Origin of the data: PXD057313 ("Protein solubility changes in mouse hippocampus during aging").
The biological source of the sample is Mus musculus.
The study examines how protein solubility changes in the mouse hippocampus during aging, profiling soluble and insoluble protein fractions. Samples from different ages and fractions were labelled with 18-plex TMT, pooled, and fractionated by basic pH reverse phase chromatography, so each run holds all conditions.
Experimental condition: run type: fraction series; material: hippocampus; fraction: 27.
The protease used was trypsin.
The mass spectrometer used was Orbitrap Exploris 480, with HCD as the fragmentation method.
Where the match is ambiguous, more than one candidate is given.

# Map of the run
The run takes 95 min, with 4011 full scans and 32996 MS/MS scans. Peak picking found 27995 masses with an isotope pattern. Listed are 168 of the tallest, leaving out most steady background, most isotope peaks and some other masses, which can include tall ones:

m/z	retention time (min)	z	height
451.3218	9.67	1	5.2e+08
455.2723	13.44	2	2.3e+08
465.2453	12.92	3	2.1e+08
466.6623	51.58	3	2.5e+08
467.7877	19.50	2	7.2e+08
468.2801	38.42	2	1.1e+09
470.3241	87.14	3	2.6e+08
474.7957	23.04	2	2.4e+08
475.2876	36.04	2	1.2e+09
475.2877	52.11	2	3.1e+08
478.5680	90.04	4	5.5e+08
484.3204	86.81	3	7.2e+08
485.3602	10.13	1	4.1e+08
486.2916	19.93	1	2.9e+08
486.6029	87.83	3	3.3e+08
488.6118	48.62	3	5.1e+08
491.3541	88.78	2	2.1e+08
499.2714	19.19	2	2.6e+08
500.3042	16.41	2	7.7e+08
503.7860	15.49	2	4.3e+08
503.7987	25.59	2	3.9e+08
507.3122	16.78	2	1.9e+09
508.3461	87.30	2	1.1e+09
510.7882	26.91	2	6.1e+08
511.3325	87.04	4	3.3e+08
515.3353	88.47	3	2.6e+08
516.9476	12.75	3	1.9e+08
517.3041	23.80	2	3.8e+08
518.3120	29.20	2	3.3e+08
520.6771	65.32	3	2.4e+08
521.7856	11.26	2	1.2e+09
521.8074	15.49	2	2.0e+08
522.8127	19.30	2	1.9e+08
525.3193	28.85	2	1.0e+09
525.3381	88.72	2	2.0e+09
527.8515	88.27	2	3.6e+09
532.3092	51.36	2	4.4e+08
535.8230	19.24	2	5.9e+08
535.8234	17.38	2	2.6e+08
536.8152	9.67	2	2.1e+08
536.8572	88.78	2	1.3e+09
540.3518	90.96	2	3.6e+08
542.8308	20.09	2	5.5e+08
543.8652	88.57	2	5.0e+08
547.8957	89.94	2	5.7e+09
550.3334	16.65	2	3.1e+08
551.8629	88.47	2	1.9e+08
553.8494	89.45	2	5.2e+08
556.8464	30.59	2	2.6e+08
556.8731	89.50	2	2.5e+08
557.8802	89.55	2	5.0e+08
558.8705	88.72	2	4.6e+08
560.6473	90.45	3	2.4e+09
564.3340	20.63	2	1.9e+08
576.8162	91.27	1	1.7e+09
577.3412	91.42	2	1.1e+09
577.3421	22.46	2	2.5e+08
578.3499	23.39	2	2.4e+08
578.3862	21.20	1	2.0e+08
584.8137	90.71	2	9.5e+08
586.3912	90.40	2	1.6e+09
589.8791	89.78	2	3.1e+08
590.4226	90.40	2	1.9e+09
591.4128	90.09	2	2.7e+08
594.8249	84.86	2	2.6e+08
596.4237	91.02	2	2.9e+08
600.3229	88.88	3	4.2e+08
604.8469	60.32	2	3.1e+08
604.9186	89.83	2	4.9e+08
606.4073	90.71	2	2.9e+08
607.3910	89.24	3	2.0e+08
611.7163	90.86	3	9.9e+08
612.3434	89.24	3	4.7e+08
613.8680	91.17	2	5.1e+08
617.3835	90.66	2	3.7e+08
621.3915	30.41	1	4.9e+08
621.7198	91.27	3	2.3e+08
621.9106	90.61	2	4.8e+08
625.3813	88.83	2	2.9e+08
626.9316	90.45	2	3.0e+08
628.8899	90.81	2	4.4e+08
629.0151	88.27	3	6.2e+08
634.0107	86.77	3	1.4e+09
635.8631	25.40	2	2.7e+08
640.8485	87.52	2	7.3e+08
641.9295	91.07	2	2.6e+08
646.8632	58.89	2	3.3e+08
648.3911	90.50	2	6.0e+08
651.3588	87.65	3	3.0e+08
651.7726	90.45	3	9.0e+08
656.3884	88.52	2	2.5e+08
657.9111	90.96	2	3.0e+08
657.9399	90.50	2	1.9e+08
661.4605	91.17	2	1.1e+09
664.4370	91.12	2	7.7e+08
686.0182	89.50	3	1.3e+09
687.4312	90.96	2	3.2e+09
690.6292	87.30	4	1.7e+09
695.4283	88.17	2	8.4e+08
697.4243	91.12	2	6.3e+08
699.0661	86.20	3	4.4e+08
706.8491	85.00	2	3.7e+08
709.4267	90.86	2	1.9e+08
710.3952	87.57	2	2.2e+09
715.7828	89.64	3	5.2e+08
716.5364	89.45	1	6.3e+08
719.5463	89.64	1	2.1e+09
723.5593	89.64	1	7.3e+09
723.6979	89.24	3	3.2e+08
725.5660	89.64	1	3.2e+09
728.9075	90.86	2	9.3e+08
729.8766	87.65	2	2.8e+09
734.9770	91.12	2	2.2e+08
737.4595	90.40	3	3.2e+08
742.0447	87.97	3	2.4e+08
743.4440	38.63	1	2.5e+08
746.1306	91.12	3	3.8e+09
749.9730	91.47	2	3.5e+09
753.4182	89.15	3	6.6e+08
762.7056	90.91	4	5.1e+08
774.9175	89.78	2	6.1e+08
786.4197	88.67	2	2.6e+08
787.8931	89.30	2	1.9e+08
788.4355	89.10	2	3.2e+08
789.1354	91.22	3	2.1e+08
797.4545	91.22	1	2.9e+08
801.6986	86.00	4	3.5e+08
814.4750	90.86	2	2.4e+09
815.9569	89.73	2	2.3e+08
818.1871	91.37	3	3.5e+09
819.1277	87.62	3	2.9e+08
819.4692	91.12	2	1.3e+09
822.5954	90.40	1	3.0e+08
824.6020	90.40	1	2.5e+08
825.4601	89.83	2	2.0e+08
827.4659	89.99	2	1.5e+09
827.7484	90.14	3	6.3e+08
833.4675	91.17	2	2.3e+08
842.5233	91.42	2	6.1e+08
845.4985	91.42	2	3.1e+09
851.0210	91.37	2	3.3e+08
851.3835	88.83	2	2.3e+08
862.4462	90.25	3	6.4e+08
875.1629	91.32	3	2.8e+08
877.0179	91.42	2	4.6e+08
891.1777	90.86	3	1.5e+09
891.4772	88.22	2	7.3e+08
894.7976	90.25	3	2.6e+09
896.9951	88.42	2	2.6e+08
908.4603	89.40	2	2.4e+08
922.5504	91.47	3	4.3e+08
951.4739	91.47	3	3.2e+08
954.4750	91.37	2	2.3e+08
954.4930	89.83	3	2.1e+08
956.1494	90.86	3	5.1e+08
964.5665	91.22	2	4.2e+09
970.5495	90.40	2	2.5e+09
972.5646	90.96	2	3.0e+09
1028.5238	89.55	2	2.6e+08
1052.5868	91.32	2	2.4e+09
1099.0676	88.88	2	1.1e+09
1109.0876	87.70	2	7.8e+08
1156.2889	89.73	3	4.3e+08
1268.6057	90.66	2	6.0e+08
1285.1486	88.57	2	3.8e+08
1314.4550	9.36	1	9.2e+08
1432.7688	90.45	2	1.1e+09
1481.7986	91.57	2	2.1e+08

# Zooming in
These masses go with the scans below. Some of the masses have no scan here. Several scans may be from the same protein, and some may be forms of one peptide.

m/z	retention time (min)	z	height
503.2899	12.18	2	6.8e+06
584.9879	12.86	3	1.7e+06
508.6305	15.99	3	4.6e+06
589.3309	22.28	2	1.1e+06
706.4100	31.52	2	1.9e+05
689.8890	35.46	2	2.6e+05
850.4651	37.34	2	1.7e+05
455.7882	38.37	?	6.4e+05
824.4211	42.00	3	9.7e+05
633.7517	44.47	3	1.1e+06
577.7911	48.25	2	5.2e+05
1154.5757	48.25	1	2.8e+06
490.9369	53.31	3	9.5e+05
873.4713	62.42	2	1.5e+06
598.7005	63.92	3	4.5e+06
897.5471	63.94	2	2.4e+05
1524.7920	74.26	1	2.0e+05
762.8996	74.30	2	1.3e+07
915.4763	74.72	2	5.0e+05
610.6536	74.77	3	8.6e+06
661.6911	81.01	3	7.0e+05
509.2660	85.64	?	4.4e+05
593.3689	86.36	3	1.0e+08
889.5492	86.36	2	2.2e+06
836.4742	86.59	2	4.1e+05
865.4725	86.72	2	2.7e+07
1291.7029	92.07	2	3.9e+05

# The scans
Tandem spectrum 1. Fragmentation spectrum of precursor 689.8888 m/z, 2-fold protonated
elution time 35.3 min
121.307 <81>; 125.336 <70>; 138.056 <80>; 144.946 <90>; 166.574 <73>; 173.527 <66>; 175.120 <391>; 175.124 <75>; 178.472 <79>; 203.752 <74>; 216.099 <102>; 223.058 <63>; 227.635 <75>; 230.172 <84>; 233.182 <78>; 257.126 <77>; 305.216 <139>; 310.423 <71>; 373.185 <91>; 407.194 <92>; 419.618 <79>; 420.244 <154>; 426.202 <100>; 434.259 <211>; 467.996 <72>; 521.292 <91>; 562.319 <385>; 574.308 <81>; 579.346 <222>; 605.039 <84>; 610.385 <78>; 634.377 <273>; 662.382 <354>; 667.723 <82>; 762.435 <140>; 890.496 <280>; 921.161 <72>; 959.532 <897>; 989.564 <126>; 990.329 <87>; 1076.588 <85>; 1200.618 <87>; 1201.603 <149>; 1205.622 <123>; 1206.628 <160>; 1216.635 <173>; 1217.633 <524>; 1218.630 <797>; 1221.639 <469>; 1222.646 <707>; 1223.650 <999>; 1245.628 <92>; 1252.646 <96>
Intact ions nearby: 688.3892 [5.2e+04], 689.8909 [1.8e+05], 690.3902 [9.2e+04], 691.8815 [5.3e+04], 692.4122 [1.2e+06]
Peptide: [+304.2071]-DTIQQVSQR, secure, 99%
Source protein: Oxidation resistance protein 1 (Oxr1, Q4KMM3)
Annotation: 959.532 y8 | 175.120 y1 | 890.496 b5 | 634.377 b3 | 420.244 b1 | 762.435 b4 | 305.216 cleaved tag | 989.564 b6 | 521.292 b2 | 373.185 y3-NH3 | 1076.588 b7

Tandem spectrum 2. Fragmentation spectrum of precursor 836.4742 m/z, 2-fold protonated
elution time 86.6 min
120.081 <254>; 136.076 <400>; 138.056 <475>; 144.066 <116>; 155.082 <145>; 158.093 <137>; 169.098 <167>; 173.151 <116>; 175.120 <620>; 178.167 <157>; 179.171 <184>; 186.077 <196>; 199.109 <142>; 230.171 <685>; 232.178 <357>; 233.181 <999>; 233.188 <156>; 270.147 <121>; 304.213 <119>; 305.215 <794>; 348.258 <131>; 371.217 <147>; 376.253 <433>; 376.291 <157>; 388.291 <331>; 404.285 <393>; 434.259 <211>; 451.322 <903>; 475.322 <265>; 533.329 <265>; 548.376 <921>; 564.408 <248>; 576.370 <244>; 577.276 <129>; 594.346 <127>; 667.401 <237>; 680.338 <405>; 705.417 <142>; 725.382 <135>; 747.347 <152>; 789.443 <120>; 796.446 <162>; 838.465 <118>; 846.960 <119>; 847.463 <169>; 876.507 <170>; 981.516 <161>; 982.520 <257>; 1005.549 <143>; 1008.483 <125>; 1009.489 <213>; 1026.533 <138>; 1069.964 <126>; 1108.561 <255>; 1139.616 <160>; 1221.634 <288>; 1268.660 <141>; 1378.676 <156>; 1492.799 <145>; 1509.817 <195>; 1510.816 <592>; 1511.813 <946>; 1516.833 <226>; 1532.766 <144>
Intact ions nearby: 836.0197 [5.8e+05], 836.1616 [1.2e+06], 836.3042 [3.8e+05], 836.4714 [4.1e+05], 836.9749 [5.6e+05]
Peptide: [+304.2071]-VELTEESEK[+304.2071], secure, 99%
Source protein: FERM and PDZ domain-containing protein 1 (Frmpd1, A2AKB4)
Annotation: 451.322 y1 | 305.215 cleaved tag | 404.285 b1 | 1221.634 b8 | 533.329 b2 | 667.401 y3 | 876.507 b5 | 796.446 y4 | 1139.616 y7 | 376.291 a1 | 1005.549 b6 | 1268.660 y8 | 1026.533 y6

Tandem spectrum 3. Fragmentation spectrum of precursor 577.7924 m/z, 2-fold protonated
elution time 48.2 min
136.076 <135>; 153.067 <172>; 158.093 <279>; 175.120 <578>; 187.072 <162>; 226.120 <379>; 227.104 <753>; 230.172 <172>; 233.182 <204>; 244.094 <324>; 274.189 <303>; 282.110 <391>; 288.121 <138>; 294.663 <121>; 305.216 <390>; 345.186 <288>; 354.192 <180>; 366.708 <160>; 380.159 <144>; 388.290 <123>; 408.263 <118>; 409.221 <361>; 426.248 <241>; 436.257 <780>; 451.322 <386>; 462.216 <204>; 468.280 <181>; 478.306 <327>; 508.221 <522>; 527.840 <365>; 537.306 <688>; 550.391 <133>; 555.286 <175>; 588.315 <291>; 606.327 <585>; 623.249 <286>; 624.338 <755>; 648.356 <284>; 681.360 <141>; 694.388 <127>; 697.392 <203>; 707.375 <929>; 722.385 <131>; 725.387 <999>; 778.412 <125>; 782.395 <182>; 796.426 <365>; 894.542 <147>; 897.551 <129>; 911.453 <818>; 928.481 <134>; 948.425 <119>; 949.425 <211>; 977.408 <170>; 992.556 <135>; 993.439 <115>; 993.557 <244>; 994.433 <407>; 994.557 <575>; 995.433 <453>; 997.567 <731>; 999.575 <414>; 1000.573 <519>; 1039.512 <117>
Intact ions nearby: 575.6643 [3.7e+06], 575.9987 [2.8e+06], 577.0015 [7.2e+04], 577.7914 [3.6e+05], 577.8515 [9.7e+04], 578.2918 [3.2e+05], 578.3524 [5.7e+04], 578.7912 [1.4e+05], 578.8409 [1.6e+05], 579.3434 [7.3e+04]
Peptide: [+304.2071]-MTSTADQP, secure, 99%
Source protein: Neurabin-1 (Ppp1r9a, H3BJD6)
Annotation: 725.387 b4 | 707.375 b4-H2O | 911.453 b6 | 436.257 b1 | 624.338 b3 | 227.104 y2-NH3 | 537.306 b2 | 606.327 b3-H2O | 305.216 cleaved tag | 226.120 y2-H2O | 796.426 b5 | 697.392 a4 | 288.121 int(TAD) | 778.412 b5-H2O | 408.263 a1 | 1039.512 b7

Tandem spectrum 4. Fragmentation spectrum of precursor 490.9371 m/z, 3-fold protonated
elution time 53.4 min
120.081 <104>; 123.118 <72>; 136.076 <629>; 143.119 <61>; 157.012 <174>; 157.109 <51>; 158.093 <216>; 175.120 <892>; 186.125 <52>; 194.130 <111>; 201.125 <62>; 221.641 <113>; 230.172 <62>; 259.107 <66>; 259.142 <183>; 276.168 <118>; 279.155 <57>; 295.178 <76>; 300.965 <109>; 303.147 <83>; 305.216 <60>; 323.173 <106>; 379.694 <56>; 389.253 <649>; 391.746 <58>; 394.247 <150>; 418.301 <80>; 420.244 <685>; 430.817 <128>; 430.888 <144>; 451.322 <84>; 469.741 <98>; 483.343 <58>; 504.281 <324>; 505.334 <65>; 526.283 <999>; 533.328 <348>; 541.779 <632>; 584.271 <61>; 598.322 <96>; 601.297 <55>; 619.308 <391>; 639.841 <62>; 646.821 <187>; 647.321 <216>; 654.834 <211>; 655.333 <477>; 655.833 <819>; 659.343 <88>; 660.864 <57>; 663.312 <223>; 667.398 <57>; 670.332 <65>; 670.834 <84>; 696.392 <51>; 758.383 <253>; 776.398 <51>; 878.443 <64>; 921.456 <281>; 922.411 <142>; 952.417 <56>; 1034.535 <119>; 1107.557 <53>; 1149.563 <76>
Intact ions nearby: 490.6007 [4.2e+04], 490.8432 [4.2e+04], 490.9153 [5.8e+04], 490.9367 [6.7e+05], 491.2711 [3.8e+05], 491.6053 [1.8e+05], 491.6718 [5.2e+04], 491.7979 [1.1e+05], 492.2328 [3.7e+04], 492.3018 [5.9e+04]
Peptide: [+304.2071]-DIYRDDITR, secure, 99%
Source protein: Msx2-interacting protein (Spen, Q62504)
Annotation: 526.283 y8++ | 175.120 y1 | 420.244 b1 | 389.253 y3 | 541.779 b6++ | 136.076 immonium Y | 619.308 y5 | 533.328 b2 | 504.281 y4 | 921.456 y7-NH3 | 758.383 y6-NH3 | 158.093 y1-NH3 | 259.142 y2-NH3 | 1034.535 y8-NH3 | 276.168 y2 | 469.741 y7++ | 598.322 b7++ | 505.334 a2 | 639.841 b8-H2O++ | 305.216 cleaved tag | 379.694 y6-NH3++ | 601.297 y5-H2O | 186.125 y3-H2O++ | 696.392 b3 | 157.109 y1-H2O

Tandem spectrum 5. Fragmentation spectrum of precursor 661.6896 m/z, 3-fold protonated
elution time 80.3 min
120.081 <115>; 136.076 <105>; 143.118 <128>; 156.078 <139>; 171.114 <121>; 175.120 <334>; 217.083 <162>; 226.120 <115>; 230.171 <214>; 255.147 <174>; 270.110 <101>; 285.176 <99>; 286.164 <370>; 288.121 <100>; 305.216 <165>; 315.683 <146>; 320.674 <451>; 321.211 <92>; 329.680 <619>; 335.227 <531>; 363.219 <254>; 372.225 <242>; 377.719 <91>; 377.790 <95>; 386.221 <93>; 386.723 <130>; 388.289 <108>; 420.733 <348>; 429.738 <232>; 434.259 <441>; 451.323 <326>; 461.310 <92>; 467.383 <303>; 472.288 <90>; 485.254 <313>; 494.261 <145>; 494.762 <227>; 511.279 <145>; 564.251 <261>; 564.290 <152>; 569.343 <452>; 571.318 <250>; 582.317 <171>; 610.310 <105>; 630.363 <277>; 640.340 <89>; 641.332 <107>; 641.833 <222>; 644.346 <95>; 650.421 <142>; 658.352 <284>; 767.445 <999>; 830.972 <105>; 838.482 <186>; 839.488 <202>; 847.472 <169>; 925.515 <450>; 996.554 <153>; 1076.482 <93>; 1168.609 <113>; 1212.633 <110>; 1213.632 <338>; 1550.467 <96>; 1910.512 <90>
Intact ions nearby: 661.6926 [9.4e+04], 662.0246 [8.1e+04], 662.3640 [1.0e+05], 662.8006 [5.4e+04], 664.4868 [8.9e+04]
Peptide: [+304.2071]-EHSISEASAPTPSLPR, secure, 99%
Source protein: Microtubule-associated protein 9 (Map9, Q3TRR0)
Annotation: 767.445 y7 | 329.680 b3++ | 569.343 y5 | 320.674 b3-H2O++ | 925.515 y9 | 434.259 b1 | 286.164 b2++ | 420.733 b5-H2O++ | 175.120 y1 | 485.254 b6-H2O++ | 658.352 b3 | 571.318 b2 | 429.738 b5++ | 839.488 y8 isotope | 838.482 y8 | 255.147 y2-NH3 | 305.216 cleaved tag | 217.083 int(SE) | 996.554 y10 | 564.290 b8-H2O++ | 494.261 b6++ | 1212.633 y12 | 270.110 int(SEA-H2O) | 288.121 int(SEA) | 285.176 y5++ | 386.221 b4++ | 472.288 y4 | 640.340 b3-H2O

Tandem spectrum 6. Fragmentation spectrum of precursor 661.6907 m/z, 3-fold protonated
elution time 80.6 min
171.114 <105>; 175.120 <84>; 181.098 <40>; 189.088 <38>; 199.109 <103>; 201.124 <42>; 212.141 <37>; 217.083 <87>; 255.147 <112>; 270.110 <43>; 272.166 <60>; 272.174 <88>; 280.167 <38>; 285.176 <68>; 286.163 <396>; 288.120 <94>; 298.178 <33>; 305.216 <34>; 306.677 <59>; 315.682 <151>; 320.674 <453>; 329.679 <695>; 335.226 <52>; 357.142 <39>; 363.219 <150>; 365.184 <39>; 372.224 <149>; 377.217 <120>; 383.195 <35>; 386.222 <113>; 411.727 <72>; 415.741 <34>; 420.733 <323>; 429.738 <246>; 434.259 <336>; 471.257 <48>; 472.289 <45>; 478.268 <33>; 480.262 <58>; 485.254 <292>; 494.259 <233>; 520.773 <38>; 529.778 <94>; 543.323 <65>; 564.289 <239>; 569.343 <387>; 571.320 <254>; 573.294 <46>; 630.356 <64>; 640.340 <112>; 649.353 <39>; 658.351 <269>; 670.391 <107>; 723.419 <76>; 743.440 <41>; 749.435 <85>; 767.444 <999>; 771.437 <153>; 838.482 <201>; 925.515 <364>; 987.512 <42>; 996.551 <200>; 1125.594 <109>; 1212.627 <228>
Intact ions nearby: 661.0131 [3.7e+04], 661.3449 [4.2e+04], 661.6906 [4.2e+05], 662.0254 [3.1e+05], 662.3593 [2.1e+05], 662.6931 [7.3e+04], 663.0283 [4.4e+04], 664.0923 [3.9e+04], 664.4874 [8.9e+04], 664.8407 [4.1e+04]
The same precursor as scan 5 and at about the same time. Recurring here: that scan's y4, y5, y5++, y7, y8, y9, y10 and y12.
Peptide: [+304.2071]-EHSISEASAPTPSLPR, secure, 99%
Source protein: Microtubule-associated protein 9 (Map9, Q3TRR0)
Annotation: 767.444 y7 | 329.679 b3++ | 320.674 b3-H2O++ | 286.163 b2++ | 569.343 y5 | 925.515 y9 | 434.259 b1 | 420.733 b5-H2O++ | 485.254 b6-H2O++ | 658.351 b3 | 571.320 b2 | 429.738 b5++ | 564.289 b8-H2O++ | 494.259 b6++ | 1212.627 y12 | 838.482 y8 | 996.551 y10 | 771.437 b4 | 377.217 b4-H2O++ | 386.222 b4++ | 255.147 y2-NH3 | 640.340 b3-H2O | 1125.594 y11 | 670.391 y6 | 171.114 int(PT-CO) | 199.109 int(PT) | 529.778 b7++ | 288.120 int(SEA) | 272.174 y2 | 217.083 int(SE) | 749.435 y7-H2O | 175.120 y1 | 285.176 y5++ | 543.323 a2 | 630.356 a3 | 573.294 b8++ | 472.289 y4 | 270.110 int(SEA-H2O) | 987.512 b6 | 201.124 int(SI) | 743.440 a4 | 181.098 int(PT-H2O) | 520.773 b7-H2O++ | 189.088 int(SE-CO) | 280.167 int(PSL-H2O) | 383.195 int(PTPS) | 305.216 cleaved tag | 298.178 int(PSL)

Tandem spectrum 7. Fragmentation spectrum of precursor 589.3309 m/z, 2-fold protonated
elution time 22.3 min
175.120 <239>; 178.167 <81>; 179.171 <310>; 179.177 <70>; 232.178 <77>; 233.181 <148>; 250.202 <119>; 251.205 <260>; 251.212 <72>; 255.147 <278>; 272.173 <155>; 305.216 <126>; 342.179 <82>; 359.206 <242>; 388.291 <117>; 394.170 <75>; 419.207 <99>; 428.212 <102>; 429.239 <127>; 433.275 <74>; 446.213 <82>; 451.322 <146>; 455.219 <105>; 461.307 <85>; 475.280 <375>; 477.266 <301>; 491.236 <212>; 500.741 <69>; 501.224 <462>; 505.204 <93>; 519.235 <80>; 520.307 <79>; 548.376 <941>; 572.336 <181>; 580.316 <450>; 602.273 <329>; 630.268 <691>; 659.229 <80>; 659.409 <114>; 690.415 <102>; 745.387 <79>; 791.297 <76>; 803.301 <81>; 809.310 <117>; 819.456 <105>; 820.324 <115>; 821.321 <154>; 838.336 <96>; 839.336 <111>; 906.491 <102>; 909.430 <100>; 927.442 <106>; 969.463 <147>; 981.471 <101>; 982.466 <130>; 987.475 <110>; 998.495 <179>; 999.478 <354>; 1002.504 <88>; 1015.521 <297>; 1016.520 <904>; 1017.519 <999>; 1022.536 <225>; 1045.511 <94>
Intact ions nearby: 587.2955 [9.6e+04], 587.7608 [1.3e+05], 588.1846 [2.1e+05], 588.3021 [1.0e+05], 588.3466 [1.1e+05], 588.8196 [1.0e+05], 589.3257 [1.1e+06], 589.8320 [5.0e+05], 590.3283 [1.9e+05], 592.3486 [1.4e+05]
Peptide: [+304.2071]-QSLGESPR, secure, 99%
Source protein: Actin-binding LIM protein 1 (Ablim1, Q8K4G5)
Annotation: 255.147 y2-NH3 | 359.206 y3 | 175.120 y1 | 272.173 y2 | 305.216 cleaved tag | 819.456 b5 | 906.491 b6 | 690.415 b4 | 342.179 y3-NH3 | 520.307 b2 | 745.387 y7 | 433.275 b1

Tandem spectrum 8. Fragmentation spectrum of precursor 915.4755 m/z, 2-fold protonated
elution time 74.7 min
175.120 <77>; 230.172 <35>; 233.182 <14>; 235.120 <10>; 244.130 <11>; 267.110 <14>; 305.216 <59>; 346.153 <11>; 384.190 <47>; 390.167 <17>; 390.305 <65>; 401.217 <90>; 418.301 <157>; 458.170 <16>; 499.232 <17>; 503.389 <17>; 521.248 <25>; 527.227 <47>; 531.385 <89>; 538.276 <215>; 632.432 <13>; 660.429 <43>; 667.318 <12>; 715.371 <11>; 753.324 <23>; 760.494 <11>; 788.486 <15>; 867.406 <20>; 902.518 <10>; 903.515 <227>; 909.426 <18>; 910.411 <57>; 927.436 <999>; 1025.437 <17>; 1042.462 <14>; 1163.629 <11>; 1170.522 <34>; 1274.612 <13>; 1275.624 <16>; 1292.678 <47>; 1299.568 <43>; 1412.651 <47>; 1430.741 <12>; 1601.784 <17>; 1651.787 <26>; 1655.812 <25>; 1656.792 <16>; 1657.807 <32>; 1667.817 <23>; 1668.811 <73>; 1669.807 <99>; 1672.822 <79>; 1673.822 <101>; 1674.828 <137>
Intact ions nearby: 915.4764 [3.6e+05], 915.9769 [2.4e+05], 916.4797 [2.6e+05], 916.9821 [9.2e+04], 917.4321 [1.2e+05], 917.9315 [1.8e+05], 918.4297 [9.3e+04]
Peptide: [+304.2071]-LIEQDPYEHPER, secure, 99%
Source protein: Tyrosine-protein phosphatase non-receptor type 23 (Ptpn23, Q6PB44)
Annotation: 927.436 y7 | 903.515 b5 | 538.276 y4 | 418.301 b1 | 401.217 y3 | 531.385 b2 | 175.120 y1 | 390.305 a1 | 305.216 cleaved tag | 910.411 y7-NH3 | 1292.678 b8 | 384.190 y3-NH3 | 1412.651 y11 | 527.227 int(PYEH) | 1299.568 y10 | 660.429 b3 | 1170.522 y9 | 521.248 y4-NH3 | 753.324 int(PYEHPE) | 909.426 y7-H2O | 390.167 int(PYE) | 1025.437 y8-NH3 | 503.389 a2 | 788.486 b4 | 267.110 int(EH) | 1042.462 y8 | 632.432 a3 | 667.318 y5 | 1163.629 b7 | 715.371 b9++ | 760.494 a4 | 235.120 int(HP)

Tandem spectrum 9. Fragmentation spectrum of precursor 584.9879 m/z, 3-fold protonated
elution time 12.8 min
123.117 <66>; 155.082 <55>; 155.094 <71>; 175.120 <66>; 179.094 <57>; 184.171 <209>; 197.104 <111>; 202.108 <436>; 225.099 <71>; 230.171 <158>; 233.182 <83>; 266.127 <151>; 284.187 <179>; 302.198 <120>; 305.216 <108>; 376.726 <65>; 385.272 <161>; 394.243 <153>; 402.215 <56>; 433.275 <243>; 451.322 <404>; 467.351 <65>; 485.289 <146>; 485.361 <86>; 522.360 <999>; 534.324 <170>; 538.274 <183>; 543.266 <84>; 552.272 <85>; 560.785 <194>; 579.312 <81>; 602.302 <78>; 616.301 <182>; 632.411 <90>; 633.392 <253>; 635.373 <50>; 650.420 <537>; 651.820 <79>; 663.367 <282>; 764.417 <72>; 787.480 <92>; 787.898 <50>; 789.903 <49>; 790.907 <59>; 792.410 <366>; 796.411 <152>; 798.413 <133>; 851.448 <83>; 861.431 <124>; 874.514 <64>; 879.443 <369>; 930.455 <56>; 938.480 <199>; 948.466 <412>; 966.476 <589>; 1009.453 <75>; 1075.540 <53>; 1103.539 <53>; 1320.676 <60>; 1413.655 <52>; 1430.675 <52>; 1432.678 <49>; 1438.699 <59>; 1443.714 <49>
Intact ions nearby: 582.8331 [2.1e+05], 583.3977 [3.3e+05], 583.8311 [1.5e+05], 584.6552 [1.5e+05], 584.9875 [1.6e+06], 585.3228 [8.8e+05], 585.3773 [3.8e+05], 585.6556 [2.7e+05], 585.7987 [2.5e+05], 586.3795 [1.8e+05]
Peptide: [+304.2071]-QTEESSHQAK[+304.2071], secure, 99%
Source protein: Lymphocyte-specific protein 1 (Lsp1, P19973)
Annotation: 522.360 y2 | 966.476 b6 | 650.420 y3 | 948.466 b6-H2O | 451.322 y1 | 879.443 b5 | 792.410 b4 | 663.367 b3 | 633.392 y3-NH3 | 433.275 b1 | 938.480 a6 | 616.301 b8++ | 534.324 b2 | 394.243 y4++ | 266.127 int(HQ) | 861.431 b5-H2O | 197.104 int(SH-CO) | 305.216 cleaved tag | 787.480 y4 | 632.411 y3-H2O | 552.272 b7++ | 543.266 b7-H2O++ | 851.448 a5 | 579.312 precursor-NH3+++ | 651.820 b9++ | 764.417 a4 | 225.099 int(SH) | 874.514 y5 | 1320.676 y9 | 1075.540 a7 | 1103.539 b7 | 635.373 a3

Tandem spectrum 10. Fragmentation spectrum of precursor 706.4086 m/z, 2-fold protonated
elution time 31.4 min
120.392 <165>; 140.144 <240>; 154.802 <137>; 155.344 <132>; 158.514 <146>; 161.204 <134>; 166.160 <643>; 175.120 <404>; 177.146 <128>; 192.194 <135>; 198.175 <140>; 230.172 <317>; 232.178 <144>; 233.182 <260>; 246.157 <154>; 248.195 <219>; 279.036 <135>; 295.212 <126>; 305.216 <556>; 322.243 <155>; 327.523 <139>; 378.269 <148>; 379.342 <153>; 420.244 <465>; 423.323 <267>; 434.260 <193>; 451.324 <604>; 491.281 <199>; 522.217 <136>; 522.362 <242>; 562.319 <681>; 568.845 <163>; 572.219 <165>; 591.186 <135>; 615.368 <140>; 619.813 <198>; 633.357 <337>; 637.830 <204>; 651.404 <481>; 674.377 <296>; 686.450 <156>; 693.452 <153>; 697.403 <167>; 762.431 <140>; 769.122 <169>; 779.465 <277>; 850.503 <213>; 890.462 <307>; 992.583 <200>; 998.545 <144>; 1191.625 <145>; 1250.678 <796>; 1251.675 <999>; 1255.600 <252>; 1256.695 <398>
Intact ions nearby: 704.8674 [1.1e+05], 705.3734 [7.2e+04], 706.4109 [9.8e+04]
Peptide: [+304.2071]-DAAAQEAK[+304.2071], secure, 99%
Source protein: Pre-mRNA-splicing factor ATP-dependent RNA helicase DHX16 (Dhx16, Q921Y1)
Annotation: 562.319 b3 | 451.324 y1 | 305.216 cleaved tag | 651.404 y3 | 420.244 b1 | 633.357 b4 | 890.462 b6 | 779.465 y4 | 522.362 y2 | 850.503 y5 | 992.583 y7 | 491.281 b2 | 697.403 precursor-H2O++ | 762.431 y4-NH3

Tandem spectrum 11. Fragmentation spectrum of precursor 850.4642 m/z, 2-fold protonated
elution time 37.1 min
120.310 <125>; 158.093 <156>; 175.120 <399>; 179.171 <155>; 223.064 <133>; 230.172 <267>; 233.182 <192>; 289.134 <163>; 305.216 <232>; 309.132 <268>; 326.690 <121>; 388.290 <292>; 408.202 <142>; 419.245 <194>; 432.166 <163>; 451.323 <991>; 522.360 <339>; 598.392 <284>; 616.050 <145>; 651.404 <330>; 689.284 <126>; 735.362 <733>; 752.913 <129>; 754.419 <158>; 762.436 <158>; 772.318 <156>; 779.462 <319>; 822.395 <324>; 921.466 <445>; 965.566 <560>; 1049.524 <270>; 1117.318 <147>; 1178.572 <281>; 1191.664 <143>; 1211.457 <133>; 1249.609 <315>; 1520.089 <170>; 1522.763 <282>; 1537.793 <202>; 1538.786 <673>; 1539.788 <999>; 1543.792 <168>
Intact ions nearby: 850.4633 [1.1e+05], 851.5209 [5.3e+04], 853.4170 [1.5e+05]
Peptide: [+304.2071]-GNSGDSVQEAK[+304.2071], secure, 99%
Source protein: Msx2-interacting protein (Spen, Q62504)
Annotation: 451.323 y1 | 735.362 b5 | 965.566 y6 | 921.466 b7 | 522.360 y2 | 651.404 y3 | 822.395 b6 | 779.462 y4 | 1249.609 b10 | 1178.572 b9 | 1049.524 b8 | 305.216 cleaved tag | 762.436 y4-NH3

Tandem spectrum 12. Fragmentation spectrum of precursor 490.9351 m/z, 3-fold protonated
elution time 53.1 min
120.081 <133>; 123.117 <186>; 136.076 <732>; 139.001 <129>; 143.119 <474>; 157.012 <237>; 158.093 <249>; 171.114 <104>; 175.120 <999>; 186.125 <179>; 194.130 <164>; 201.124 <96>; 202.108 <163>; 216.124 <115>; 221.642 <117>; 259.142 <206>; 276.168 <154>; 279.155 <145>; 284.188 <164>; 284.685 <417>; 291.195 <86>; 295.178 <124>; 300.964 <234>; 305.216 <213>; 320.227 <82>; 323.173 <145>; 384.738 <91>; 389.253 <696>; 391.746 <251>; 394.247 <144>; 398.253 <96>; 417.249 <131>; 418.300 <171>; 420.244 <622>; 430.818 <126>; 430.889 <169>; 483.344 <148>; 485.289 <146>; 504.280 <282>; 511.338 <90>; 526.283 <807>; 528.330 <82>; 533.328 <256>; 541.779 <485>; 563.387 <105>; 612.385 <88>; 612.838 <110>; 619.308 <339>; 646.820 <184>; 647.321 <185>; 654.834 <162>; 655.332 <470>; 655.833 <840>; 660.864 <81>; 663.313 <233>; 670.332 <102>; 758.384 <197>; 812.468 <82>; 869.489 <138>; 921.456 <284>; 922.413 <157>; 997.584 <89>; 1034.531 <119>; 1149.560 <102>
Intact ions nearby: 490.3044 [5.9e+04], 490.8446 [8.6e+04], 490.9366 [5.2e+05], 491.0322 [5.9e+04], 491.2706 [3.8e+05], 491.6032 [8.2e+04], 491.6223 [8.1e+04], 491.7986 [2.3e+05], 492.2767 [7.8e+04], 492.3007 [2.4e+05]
Same precursor as scan 4 and at about the same time. Shared peaks include that scan's b2, b6++, y1, y2, y3, y4, y5 and y8++.
Peptide: [+304.2071]-DIYRDDITR, secure, 99%
Source protein: Msx2-interacting protein (Spen, Q62504)
Annotation: 175.120 y1 | 526.283 y8++ | 136.076 immonium Y | 389.253 y3 | 420.244 b1 | 541.779 b6++ | 619.308 y5 | 921.456 y7-NH3 | 504.280 y4 | 533.328 b2 | 158.093 y1-NH3 | 305.216 cleaved tag | 259.142 y2-NH3 | 758.384 y6-NH3 | 186.125 y3-H2O++ | 276.168 y2 | 1034.531 y8-NH3

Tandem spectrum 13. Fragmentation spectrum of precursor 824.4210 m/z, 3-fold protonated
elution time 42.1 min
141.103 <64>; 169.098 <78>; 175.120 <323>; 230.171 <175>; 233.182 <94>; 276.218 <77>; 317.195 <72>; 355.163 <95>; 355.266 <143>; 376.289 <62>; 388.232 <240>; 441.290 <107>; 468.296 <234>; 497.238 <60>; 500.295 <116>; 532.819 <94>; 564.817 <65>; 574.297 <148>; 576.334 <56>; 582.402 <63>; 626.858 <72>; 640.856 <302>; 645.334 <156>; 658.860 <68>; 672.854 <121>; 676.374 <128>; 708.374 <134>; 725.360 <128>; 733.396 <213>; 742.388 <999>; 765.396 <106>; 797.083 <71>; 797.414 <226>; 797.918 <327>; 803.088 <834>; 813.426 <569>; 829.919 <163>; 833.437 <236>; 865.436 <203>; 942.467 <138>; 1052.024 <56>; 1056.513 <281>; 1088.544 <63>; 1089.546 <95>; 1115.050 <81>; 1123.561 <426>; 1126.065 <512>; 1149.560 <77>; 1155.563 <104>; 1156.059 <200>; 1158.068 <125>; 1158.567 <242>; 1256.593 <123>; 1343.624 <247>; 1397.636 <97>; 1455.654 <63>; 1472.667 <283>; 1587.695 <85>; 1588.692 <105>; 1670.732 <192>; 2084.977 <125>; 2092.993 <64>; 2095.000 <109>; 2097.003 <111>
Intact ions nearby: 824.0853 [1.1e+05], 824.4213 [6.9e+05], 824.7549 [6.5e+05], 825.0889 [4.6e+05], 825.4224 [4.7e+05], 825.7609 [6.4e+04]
Peptide: [+304.2071]-K[+304.2071]M[+15.9949]DESEANEAPAGEAAAR, secure, 99%
Source protein: Oxidation resistance protein 1 (Oxr1, Q4KMM3)
Annotation: 742.388 y8 | 803.088 precursor-CH4SO+++ | 813.426 y9 | 175.120 y1 | 1472.667 y15 | 1056.513 y11 | 1343.624 y14 | 388.232 y4 | 865.436 b10++ | 1670.732 y17-CH4SO | 829.919 b9++ | 645.334 y7 | 574.297 y6 | 942.467 y10 | 708.374 b7++ | 725.360 y8-NH3 | 1256.593 y13 | 672.854 b6++ | 500.295 b3++ | 765.396 b8++ | 1588.692 y16 isotope | 355.163 int(PAGE) | 1587.695 y16 | 169.098 int(AP) | 317.195 y3 | 564.817 b4++ | 141.103 int(AP-CO) | 1455.654 y15-NH3 | 497.238 int(PAGEAA)

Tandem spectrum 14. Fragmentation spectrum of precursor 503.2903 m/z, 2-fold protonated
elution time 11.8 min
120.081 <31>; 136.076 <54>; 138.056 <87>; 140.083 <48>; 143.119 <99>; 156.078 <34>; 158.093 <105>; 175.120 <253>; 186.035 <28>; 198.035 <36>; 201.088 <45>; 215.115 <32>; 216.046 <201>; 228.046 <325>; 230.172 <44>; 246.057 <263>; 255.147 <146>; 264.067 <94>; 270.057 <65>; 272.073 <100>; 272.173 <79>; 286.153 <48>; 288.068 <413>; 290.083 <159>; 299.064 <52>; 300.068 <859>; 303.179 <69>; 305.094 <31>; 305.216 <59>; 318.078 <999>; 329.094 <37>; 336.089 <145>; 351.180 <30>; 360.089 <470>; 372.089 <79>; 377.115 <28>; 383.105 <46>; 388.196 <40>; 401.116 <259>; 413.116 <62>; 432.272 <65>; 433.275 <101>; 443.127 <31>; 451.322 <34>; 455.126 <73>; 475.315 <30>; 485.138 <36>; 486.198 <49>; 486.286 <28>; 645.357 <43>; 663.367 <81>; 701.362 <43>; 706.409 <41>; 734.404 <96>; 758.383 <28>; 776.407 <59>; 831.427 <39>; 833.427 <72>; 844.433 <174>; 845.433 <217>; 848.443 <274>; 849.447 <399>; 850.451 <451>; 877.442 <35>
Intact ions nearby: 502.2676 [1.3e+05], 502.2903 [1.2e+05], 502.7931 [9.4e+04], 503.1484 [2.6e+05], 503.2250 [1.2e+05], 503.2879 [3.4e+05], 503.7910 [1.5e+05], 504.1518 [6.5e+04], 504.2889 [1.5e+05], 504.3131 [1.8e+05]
Peptide: [+304.2071]-PSSSAPR, uncertain, 50%
Annotation: 175.120 y1 | 255.147 y2-NH3 | 158.093 y1-NH3 | 734.404 b5 | 663.367 b4 | 272.173 y2 | 305.216 cleaved tag | 645.357 b4-H2O | 706.409 a5

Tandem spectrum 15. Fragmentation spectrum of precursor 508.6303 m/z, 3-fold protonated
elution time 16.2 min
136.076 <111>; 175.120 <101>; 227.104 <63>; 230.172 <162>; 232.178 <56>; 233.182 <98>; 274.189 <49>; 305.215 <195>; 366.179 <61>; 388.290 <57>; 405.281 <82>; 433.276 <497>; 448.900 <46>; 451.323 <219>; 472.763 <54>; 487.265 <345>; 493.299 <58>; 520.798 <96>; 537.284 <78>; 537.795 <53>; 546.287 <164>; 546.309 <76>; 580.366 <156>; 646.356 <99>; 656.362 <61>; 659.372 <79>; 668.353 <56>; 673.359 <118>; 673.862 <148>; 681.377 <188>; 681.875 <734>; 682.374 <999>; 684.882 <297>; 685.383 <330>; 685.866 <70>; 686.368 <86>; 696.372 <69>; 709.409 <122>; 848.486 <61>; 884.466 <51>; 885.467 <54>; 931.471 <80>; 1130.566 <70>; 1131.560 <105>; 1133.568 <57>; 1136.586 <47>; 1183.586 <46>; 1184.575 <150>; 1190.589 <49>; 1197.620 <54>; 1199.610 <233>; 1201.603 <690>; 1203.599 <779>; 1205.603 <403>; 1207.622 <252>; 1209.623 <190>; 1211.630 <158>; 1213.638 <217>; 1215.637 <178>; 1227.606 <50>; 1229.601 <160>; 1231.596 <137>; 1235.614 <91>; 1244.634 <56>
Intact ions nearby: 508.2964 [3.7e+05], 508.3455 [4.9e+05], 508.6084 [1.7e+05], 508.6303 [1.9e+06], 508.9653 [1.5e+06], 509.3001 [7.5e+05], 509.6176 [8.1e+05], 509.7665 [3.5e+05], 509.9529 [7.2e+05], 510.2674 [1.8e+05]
Peptide: [+304.2071]-QPEREEK[+304.2071], probable, 90%
Source protein: Small nuclear ribonucleoprotein-associated protein N (Snrpn, P63163)
Annotation: 433.276 b1 | 451.323 y1 | 305.215 cleaved tag | 580.366 y2 | 709.409 y3 | 405.281 a1 | 659.372 b3 | 537.284 b6++ | 546.309 y6++ | 848.486 y4-NH3 | 472.763 b5++ | 537.795 y6-NH3++

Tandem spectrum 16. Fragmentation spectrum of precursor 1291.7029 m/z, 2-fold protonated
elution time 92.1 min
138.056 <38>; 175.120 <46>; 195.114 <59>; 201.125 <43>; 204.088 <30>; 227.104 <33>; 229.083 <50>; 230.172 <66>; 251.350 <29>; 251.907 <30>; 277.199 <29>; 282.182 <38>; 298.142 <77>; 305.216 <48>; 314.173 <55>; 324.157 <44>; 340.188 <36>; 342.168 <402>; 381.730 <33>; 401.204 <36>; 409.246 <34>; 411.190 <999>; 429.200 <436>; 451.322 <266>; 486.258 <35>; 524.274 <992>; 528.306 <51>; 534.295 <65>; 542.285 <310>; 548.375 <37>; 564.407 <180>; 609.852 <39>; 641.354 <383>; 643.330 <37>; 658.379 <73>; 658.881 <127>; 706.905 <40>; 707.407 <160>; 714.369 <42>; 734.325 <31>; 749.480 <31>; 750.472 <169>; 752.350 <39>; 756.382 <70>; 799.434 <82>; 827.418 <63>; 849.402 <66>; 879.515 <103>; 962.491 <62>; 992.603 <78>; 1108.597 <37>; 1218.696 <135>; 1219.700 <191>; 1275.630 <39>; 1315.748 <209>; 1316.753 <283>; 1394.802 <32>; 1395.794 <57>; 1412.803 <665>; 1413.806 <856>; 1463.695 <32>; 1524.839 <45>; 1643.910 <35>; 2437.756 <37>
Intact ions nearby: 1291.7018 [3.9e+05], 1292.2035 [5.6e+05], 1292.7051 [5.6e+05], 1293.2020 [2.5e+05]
Peptide: [+42.0106]-ADLSLVDALTEPPPEIEGEIK[+304.2071], secure, 99%
Source protein: Microtubule-associated protein 4 (Map4, P27546)
Annotation: 411.190 b4-H2O | 524.274 b5-H2O | 1413.806 y10 isotope | 1412.803 y10 | 429.200 b4 | 342.168 b3 | 641.354 b6 | 542.285 b5 | 1316.753 y9 isotope | 451.322 y1 | 1315.748 y9 | 1219.700 y8 isotope | 564.407 y2 | 750.472 y4 | 1218.696 y8 | 879.515 y5 | 992.603 y6 | 756.382 b7 | 534.295 int(PPPEI) | 827.418 b8 | 195.114 int(PP) | 314.173 a3 | 229.083 b2 | 305.216 cleaved tag | 324.157 b3-H2O | 201.125 int(LS) | 706.905 y10++ | 401.204 a4 | 340.188 int(PEI) | 227.104 int(EP) | 1394.802 y10-H2O

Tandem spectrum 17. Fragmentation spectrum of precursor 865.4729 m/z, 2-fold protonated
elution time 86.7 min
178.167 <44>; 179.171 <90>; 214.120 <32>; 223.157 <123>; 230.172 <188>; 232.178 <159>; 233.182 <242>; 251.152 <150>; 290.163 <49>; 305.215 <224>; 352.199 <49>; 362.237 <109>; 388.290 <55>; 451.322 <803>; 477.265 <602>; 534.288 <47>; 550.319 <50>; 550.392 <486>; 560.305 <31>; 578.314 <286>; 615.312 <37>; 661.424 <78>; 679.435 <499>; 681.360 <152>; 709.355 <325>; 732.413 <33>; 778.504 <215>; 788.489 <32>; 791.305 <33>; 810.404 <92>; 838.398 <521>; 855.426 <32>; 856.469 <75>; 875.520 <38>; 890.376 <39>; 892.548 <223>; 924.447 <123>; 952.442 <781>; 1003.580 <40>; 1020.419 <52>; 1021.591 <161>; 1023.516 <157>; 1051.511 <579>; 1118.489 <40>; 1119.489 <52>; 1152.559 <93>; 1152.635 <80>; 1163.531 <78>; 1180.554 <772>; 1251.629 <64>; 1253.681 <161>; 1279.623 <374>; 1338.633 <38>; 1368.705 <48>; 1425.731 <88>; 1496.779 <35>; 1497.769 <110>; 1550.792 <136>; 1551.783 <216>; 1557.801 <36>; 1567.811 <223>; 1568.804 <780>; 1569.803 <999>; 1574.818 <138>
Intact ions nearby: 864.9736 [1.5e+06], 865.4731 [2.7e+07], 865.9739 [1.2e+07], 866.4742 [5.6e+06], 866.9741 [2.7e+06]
Peptide: [+304.2071]-GDTMENVEVK[+304.2071], secure, 99%
Source protein: Neurabin-1 (Ppp1r9a, H3BJD6)
Annotation: 451.322 y1 | 952.442 b6 | 1180.554 b8 | 477.265 b2 | 1051.511 b7 | 838.398 b5 | 679.435 y3 | 550.392 y2 | 1279.623 b9 | 709.355 b4 | 578.314 b3 | 305.215 cleaved tag | 892.548 y5 | 778.504 y4 | 1253.681 y8 | 1021.591 y6 | 1023.516 a7 | 681.360 a4 | 924.447 a6 | 362.237 b1 | 1152.559 a8 | 810.404 a5 | 1152.635 y7 | 661.424 y3-H2O | 1163.531 b8-NH3 | 856.469 precursor-H2O++ | 1251.629 a9 | 550.319 a3 | 1368.705 y9 | 1003.580 y6-H2O | 875.520 y5-NH3 | 214.120 int(NV) | 560.305 b3-H2O

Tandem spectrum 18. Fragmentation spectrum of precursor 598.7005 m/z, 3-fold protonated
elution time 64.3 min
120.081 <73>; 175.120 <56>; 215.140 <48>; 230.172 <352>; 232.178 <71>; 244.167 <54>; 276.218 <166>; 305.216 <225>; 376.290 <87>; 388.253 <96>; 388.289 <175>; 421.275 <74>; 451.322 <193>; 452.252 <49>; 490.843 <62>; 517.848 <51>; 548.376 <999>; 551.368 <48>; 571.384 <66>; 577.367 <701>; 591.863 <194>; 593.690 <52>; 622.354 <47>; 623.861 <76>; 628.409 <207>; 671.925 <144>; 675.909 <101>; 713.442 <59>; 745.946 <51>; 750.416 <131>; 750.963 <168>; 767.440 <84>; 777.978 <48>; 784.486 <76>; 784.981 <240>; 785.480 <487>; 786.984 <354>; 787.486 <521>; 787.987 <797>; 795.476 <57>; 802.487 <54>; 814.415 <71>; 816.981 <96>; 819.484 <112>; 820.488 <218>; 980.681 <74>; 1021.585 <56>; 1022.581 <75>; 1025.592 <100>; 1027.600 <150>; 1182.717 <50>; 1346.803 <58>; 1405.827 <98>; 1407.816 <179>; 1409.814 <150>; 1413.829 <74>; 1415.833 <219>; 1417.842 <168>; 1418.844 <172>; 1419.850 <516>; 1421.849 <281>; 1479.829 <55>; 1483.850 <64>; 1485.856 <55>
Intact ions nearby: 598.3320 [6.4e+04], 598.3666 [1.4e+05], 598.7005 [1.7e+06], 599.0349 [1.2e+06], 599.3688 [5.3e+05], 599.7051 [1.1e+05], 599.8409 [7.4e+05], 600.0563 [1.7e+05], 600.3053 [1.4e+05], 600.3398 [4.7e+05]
Peptide: [+304.2071]-M[+15.9949]SFQK[+304.2071]PK[+304.2071], secure, 99%
Source protein: Oxidation resistance protein 1 (Oxr1, Q4KMM3)
Annotation: 548.376 y2 | 577.367 precursor-CH4SO+++ | 305.216 cleaved tag | 628.409 y5++ | 451.322 y1 | 671.925 y6++ | 750.416 b4-CH4SO | 623.861 b5++ | 980.681 y3 | 120.081 immonium F | 814.415 b4 | 490.843 y3++ | 1182.717 b5-CH4SO | 452.252 b1 | 622.354 b3-CH4SO

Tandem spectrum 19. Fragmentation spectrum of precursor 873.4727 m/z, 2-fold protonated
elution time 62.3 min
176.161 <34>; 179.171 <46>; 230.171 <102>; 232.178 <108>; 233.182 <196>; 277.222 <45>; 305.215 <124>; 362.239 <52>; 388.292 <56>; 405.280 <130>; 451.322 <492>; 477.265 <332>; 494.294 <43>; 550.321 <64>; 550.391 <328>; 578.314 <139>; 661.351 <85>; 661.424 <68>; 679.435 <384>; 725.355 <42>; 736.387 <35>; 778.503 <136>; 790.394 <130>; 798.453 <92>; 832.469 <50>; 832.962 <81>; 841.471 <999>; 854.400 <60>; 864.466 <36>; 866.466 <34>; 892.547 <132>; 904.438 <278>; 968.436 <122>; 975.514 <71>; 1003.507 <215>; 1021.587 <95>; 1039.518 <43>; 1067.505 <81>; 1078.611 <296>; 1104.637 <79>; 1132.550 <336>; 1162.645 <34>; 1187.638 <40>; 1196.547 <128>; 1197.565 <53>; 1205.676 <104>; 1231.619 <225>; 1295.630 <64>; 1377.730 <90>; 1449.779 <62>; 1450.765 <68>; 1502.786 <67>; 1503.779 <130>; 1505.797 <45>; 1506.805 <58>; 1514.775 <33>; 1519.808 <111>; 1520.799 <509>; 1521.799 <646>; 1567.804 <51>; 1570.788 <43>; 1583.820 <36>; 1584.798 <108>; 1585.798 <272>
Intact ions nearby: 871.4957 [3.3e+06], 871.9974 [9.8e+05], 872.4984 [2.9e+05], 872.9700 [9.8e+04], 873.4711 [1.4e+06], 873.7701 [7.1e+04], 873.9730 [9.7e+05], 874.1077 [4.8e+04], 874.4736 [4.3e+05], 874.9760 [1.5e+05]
Compared with scan 17, this peptide measures about 16.00 Da heavier. The peaks in common include scan 17's b2, b3, y1, y2, y3, y4, y5 and y6. Shifted by that mass: that scan's b4 to 725.355, b5 to 854.400, b6 to 968.436, b7 to 1067.505, b8 to 1196.547.
Peptide: [+304.2071]-GDTM[+15.9949]ENVEVK[+304.2071], secure, 99%
Source protein: Neurabin-1 (Ppp1r9a, H3BJD6)
Annotation: 841.471 precursor-CH4SO++ | 451.322 y1 | 679.435 y3 | 1132.550 b8-CH4SO | 477.265 b2 | 550.391 y2 | 904.438 b6-CH4SO | 1231.619 b9-CH4SO | 1003.507 b7-CH4SO | 578.314 b3 | 778.503 y4 | 892.547 y5 | 790.394 b5-CH4SO | 1196.547 b8 | 305.215 cleaved tag | 968.436 b6 | 1205.676 y8-CH4SO | 1021.587 y6 | 661.351 b4-CH4SO | 1067.505 b7 | 661.424 y3-H2O | 1295.630 b9 | 550.321 a3 | 854.400 b5 | 362.239 b1 | 725.355 b4 | 864.466 precursor-H2O++

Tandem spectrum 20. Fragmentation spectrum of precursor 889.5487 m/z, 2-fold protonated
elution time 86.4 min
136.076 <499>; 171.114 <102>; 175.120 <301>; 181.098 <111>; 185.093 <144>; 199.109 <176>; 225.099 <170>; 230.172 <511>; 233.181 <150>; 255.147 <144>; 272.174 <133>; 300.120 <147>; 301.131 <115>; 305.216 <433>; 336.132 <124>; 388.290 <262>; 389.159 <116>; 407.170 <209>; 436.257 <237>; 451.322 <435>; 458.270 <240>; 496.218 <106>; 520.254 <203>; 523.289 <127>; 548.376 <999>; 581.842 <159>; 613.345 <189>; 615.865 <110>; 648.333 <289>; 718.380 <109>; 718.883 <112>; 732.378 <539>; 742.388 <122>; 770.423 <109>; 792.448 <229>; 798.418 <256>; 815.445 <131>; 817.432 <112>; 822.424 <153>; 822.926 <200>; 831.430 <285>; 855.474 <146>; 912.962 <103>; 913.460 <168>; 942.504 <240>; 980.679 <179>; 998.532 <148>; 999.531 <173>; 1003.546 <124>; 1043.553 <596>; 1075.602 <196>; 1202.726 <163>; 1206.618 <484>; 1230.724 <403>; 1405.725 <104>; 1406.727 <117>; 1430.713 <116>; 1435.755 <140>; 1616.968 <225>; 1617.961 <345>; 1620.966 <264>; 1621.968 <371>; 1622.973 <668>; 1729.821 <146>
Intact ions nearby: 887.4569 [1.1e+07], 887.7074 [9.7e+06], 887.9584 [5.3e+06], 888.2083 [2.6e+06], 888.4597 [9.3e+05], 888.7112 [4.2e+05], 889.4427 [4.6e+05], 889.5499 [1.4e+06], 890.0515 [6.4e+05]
Relative to scan 18, this peptide measures about 16.00 Da lighter. Recurring here: scan 18's y1, y2 and y3. Moved by the same mass, divided by the ion's charge: that scan's b1 to 436.257, b4 to 798.418, b5++ to 615.865.
Peptide: [+304.2071]-MSFQK[+304.2071]PK[+304.2071], secure, 99%
Source protein: Oxidation resistance protein 1 (Oxr1, Q4KMM3)
Annotation: 548.376 y2 | 451.322 y1 | 305.216 cleaved tag | 1230.724 b5 | 798.418 b4 | 436.257 b1 | 980.679 y3 | 1202.726 a5 | 523.289 b2 | 615.865 b5++ | 770.423 a4

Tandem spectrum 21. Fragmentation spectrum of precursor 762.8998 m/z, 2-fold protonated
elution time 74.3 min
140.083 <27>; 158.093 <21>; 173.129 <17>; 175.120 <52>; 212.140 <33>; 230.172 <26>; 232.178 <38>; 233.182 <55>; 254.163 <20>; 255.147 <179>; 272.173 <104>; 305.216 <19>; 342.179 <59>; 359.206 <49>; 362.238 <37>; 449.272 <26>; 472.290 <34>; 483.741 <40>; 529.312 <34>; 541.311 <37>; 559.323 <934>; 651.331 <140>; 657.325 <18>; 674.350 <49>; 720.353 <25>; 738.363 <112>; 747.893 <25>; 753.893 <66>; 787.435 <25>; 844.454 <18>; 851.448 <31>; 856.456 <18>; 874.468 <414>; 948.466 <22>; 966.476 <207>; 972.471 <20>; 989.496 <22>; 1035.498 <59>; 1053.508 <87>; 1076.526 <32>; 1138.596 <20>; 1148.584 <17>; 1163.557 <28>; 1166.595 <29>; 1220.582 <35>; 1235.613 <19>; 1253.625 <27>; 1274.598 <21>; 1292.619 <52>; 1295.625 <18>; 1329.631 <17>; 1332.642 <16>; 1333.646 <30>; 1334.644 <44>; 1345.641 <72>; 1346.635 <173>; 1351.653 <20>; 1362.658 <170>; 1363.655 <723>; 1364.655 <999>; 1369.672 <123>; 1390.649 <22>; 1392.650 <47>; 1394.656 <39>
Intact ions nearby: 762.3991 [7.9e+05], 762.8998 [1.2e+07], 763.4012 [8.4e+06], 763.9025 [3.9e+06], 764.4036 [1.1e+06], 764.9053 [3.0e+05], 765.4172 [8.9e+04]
Peptide: [+304.2071]-GSSDSLDSLSPR, secure, 99%
Source protein: Neurabin-1 (Ppp1r9a, H3BJD6)
Annotation: 559.323 y5 | 874.468 y8 | 966.476 b7 | 255.147 y2-NH3 | 651.331 b4 | 738.363 b5 | 272.173 y2 | 1053.508 b8 | 753.893 precursor-H2O++ | 342.179 y3-NH3 | 1035.498 b8-H2O | 175.120 y1 | 359.206 y3 | 674.350 y6 | 541.311 y5-H2O | 362.238 b1 | 472.290 y4 | 1076.526 y10 | 851.448 b6 | 1166.595 b9 | 1163.557 y11 | 1253.625 b10 | 449.272 b2 | 787.435 y7 | 720.353 b5-H2O | 948.466 b7-H2O | 989.496 y9 | 158.093 y1-NH3 | 972.471 y9-NH3 | 1138.596 a9 | 254.163 y2-H2O | 305.216 cleaved tag | 1235.613 b10-H2O | 856.456 y8-H2O | 657.325 y6-NH3 | 1148.584 b9-H2O

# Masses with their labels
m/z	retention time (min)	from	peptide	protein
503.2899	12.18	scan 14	[+304.2071]-PSSSAPR (uncertain)	-
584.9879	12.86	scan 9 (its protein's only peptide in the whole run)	[+304.2071]-QTEESSHQAK[+304.2071]	Lsp1 (rests on one peptide)
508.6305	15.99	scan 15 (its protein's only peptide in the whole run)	[+304.2071]-QPEREEK[+304.2071]	Snrpn (rests on one peptide)
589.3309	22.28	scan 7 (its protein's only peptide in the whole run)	[+304.2071]-QSLGESPR	Ablim1 (rests on one peptide)
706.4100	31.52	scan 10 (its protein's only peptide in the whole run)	[+304.2071]-DAAAQEAK[+304.2071]	Dhx16 (rests on one peptide)
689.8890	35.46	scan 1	[+304.2071]-DTIQQVSQR	Oxr1
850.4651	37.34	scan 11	[+304.2071]-GNSGDSVQEAK[+304.2071]	Spen
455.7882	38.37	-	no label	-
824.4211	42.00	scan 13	[+304.2071]-K[+304.2071]M[+15.9949]DESEANEAPAGEAAAR	Oxr1
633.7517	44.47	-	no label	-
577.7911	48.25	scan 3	[+304.2071]-MTSTADQP	Ppp1r9a
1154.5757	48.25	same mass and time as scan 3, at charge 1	[+304.2071]-MTSTADQP	Ppp1r9a
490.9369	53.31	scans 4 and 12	[+304.2071]-DIYRDDITR	Spen
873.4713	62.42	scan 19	[+304.2071]-GDTM[+15.9949]ENVEVK[+304.2071]	Ppp1r9a
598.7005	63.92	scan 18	[+304.2071]-M[+15.9949]SFQK[+304.2071]PK[+304.2071]	Oxr1
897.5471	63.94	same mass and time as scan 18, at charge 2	[+304.2071]-M[+15.9949]SFQK[+304.2071]PK[+304.2071]	Oxr1
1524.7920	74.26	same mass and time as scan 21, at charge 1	[+304.2071]-GSSDSLDSLSPR	Ppp1r9a
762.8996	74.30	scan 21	[+304.2071]-GSSDSLDSLSPR	Ppp1r9a
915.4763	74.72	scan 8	[+304.2071]-LIEQDPYEHPER	Ptpn23
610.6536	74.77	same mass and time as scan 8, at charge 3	[+304.2071]-LIEQDPYEHPER	Ptpn23
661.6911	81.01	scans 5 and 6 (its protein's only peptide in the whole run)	[+304.2071]-EHSISEASAPTPSLPR	Map9 (rests on one peptide)
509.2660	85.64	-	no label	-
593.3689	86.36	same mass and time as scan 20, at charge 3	[+304.2071]-MSFQK[+304.2071]PK[+304.2071]	Oxr1
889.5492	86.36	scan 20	[+304.2071]-MSFQK[+304.2071]PK[+304.2071]	Oxr1
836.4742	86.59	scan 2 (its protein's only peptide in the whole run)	[+304.2071]-VELTEESEK[+304.2071]	Frmpd1 (rests on one peptide)
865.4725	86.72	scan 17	[+304.2071]-GDTMENVEVK[+304.2071]	Ppp1r9a
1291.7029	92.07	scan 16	[+42.0106]-ADLSLVDALTEPPPEIEGEIK[+304.2071]	Map4

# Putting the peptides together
- Scans 1, 13, 18 and 20: 3 peptides of Oxidation resistance protein 1 (Oxr1, Q4KMM3). These scans cover residues 89-95, 512-520 and 625-642 of its 866 residues.
- Scans 3, 17, 19 and 21: 3 peptides of Neurabin-1 (Ppp1r9a, H3BJD6). These scans cover residues 183-194, 848-857 and 1285-1292 of its 1292 residues.
- Scans 4, 11 and 12: 2 peptides of Msx2-interacting protein (Spen, Q62504). These scans cover residues 218-226 and 2308-2318 of its 3644 residues.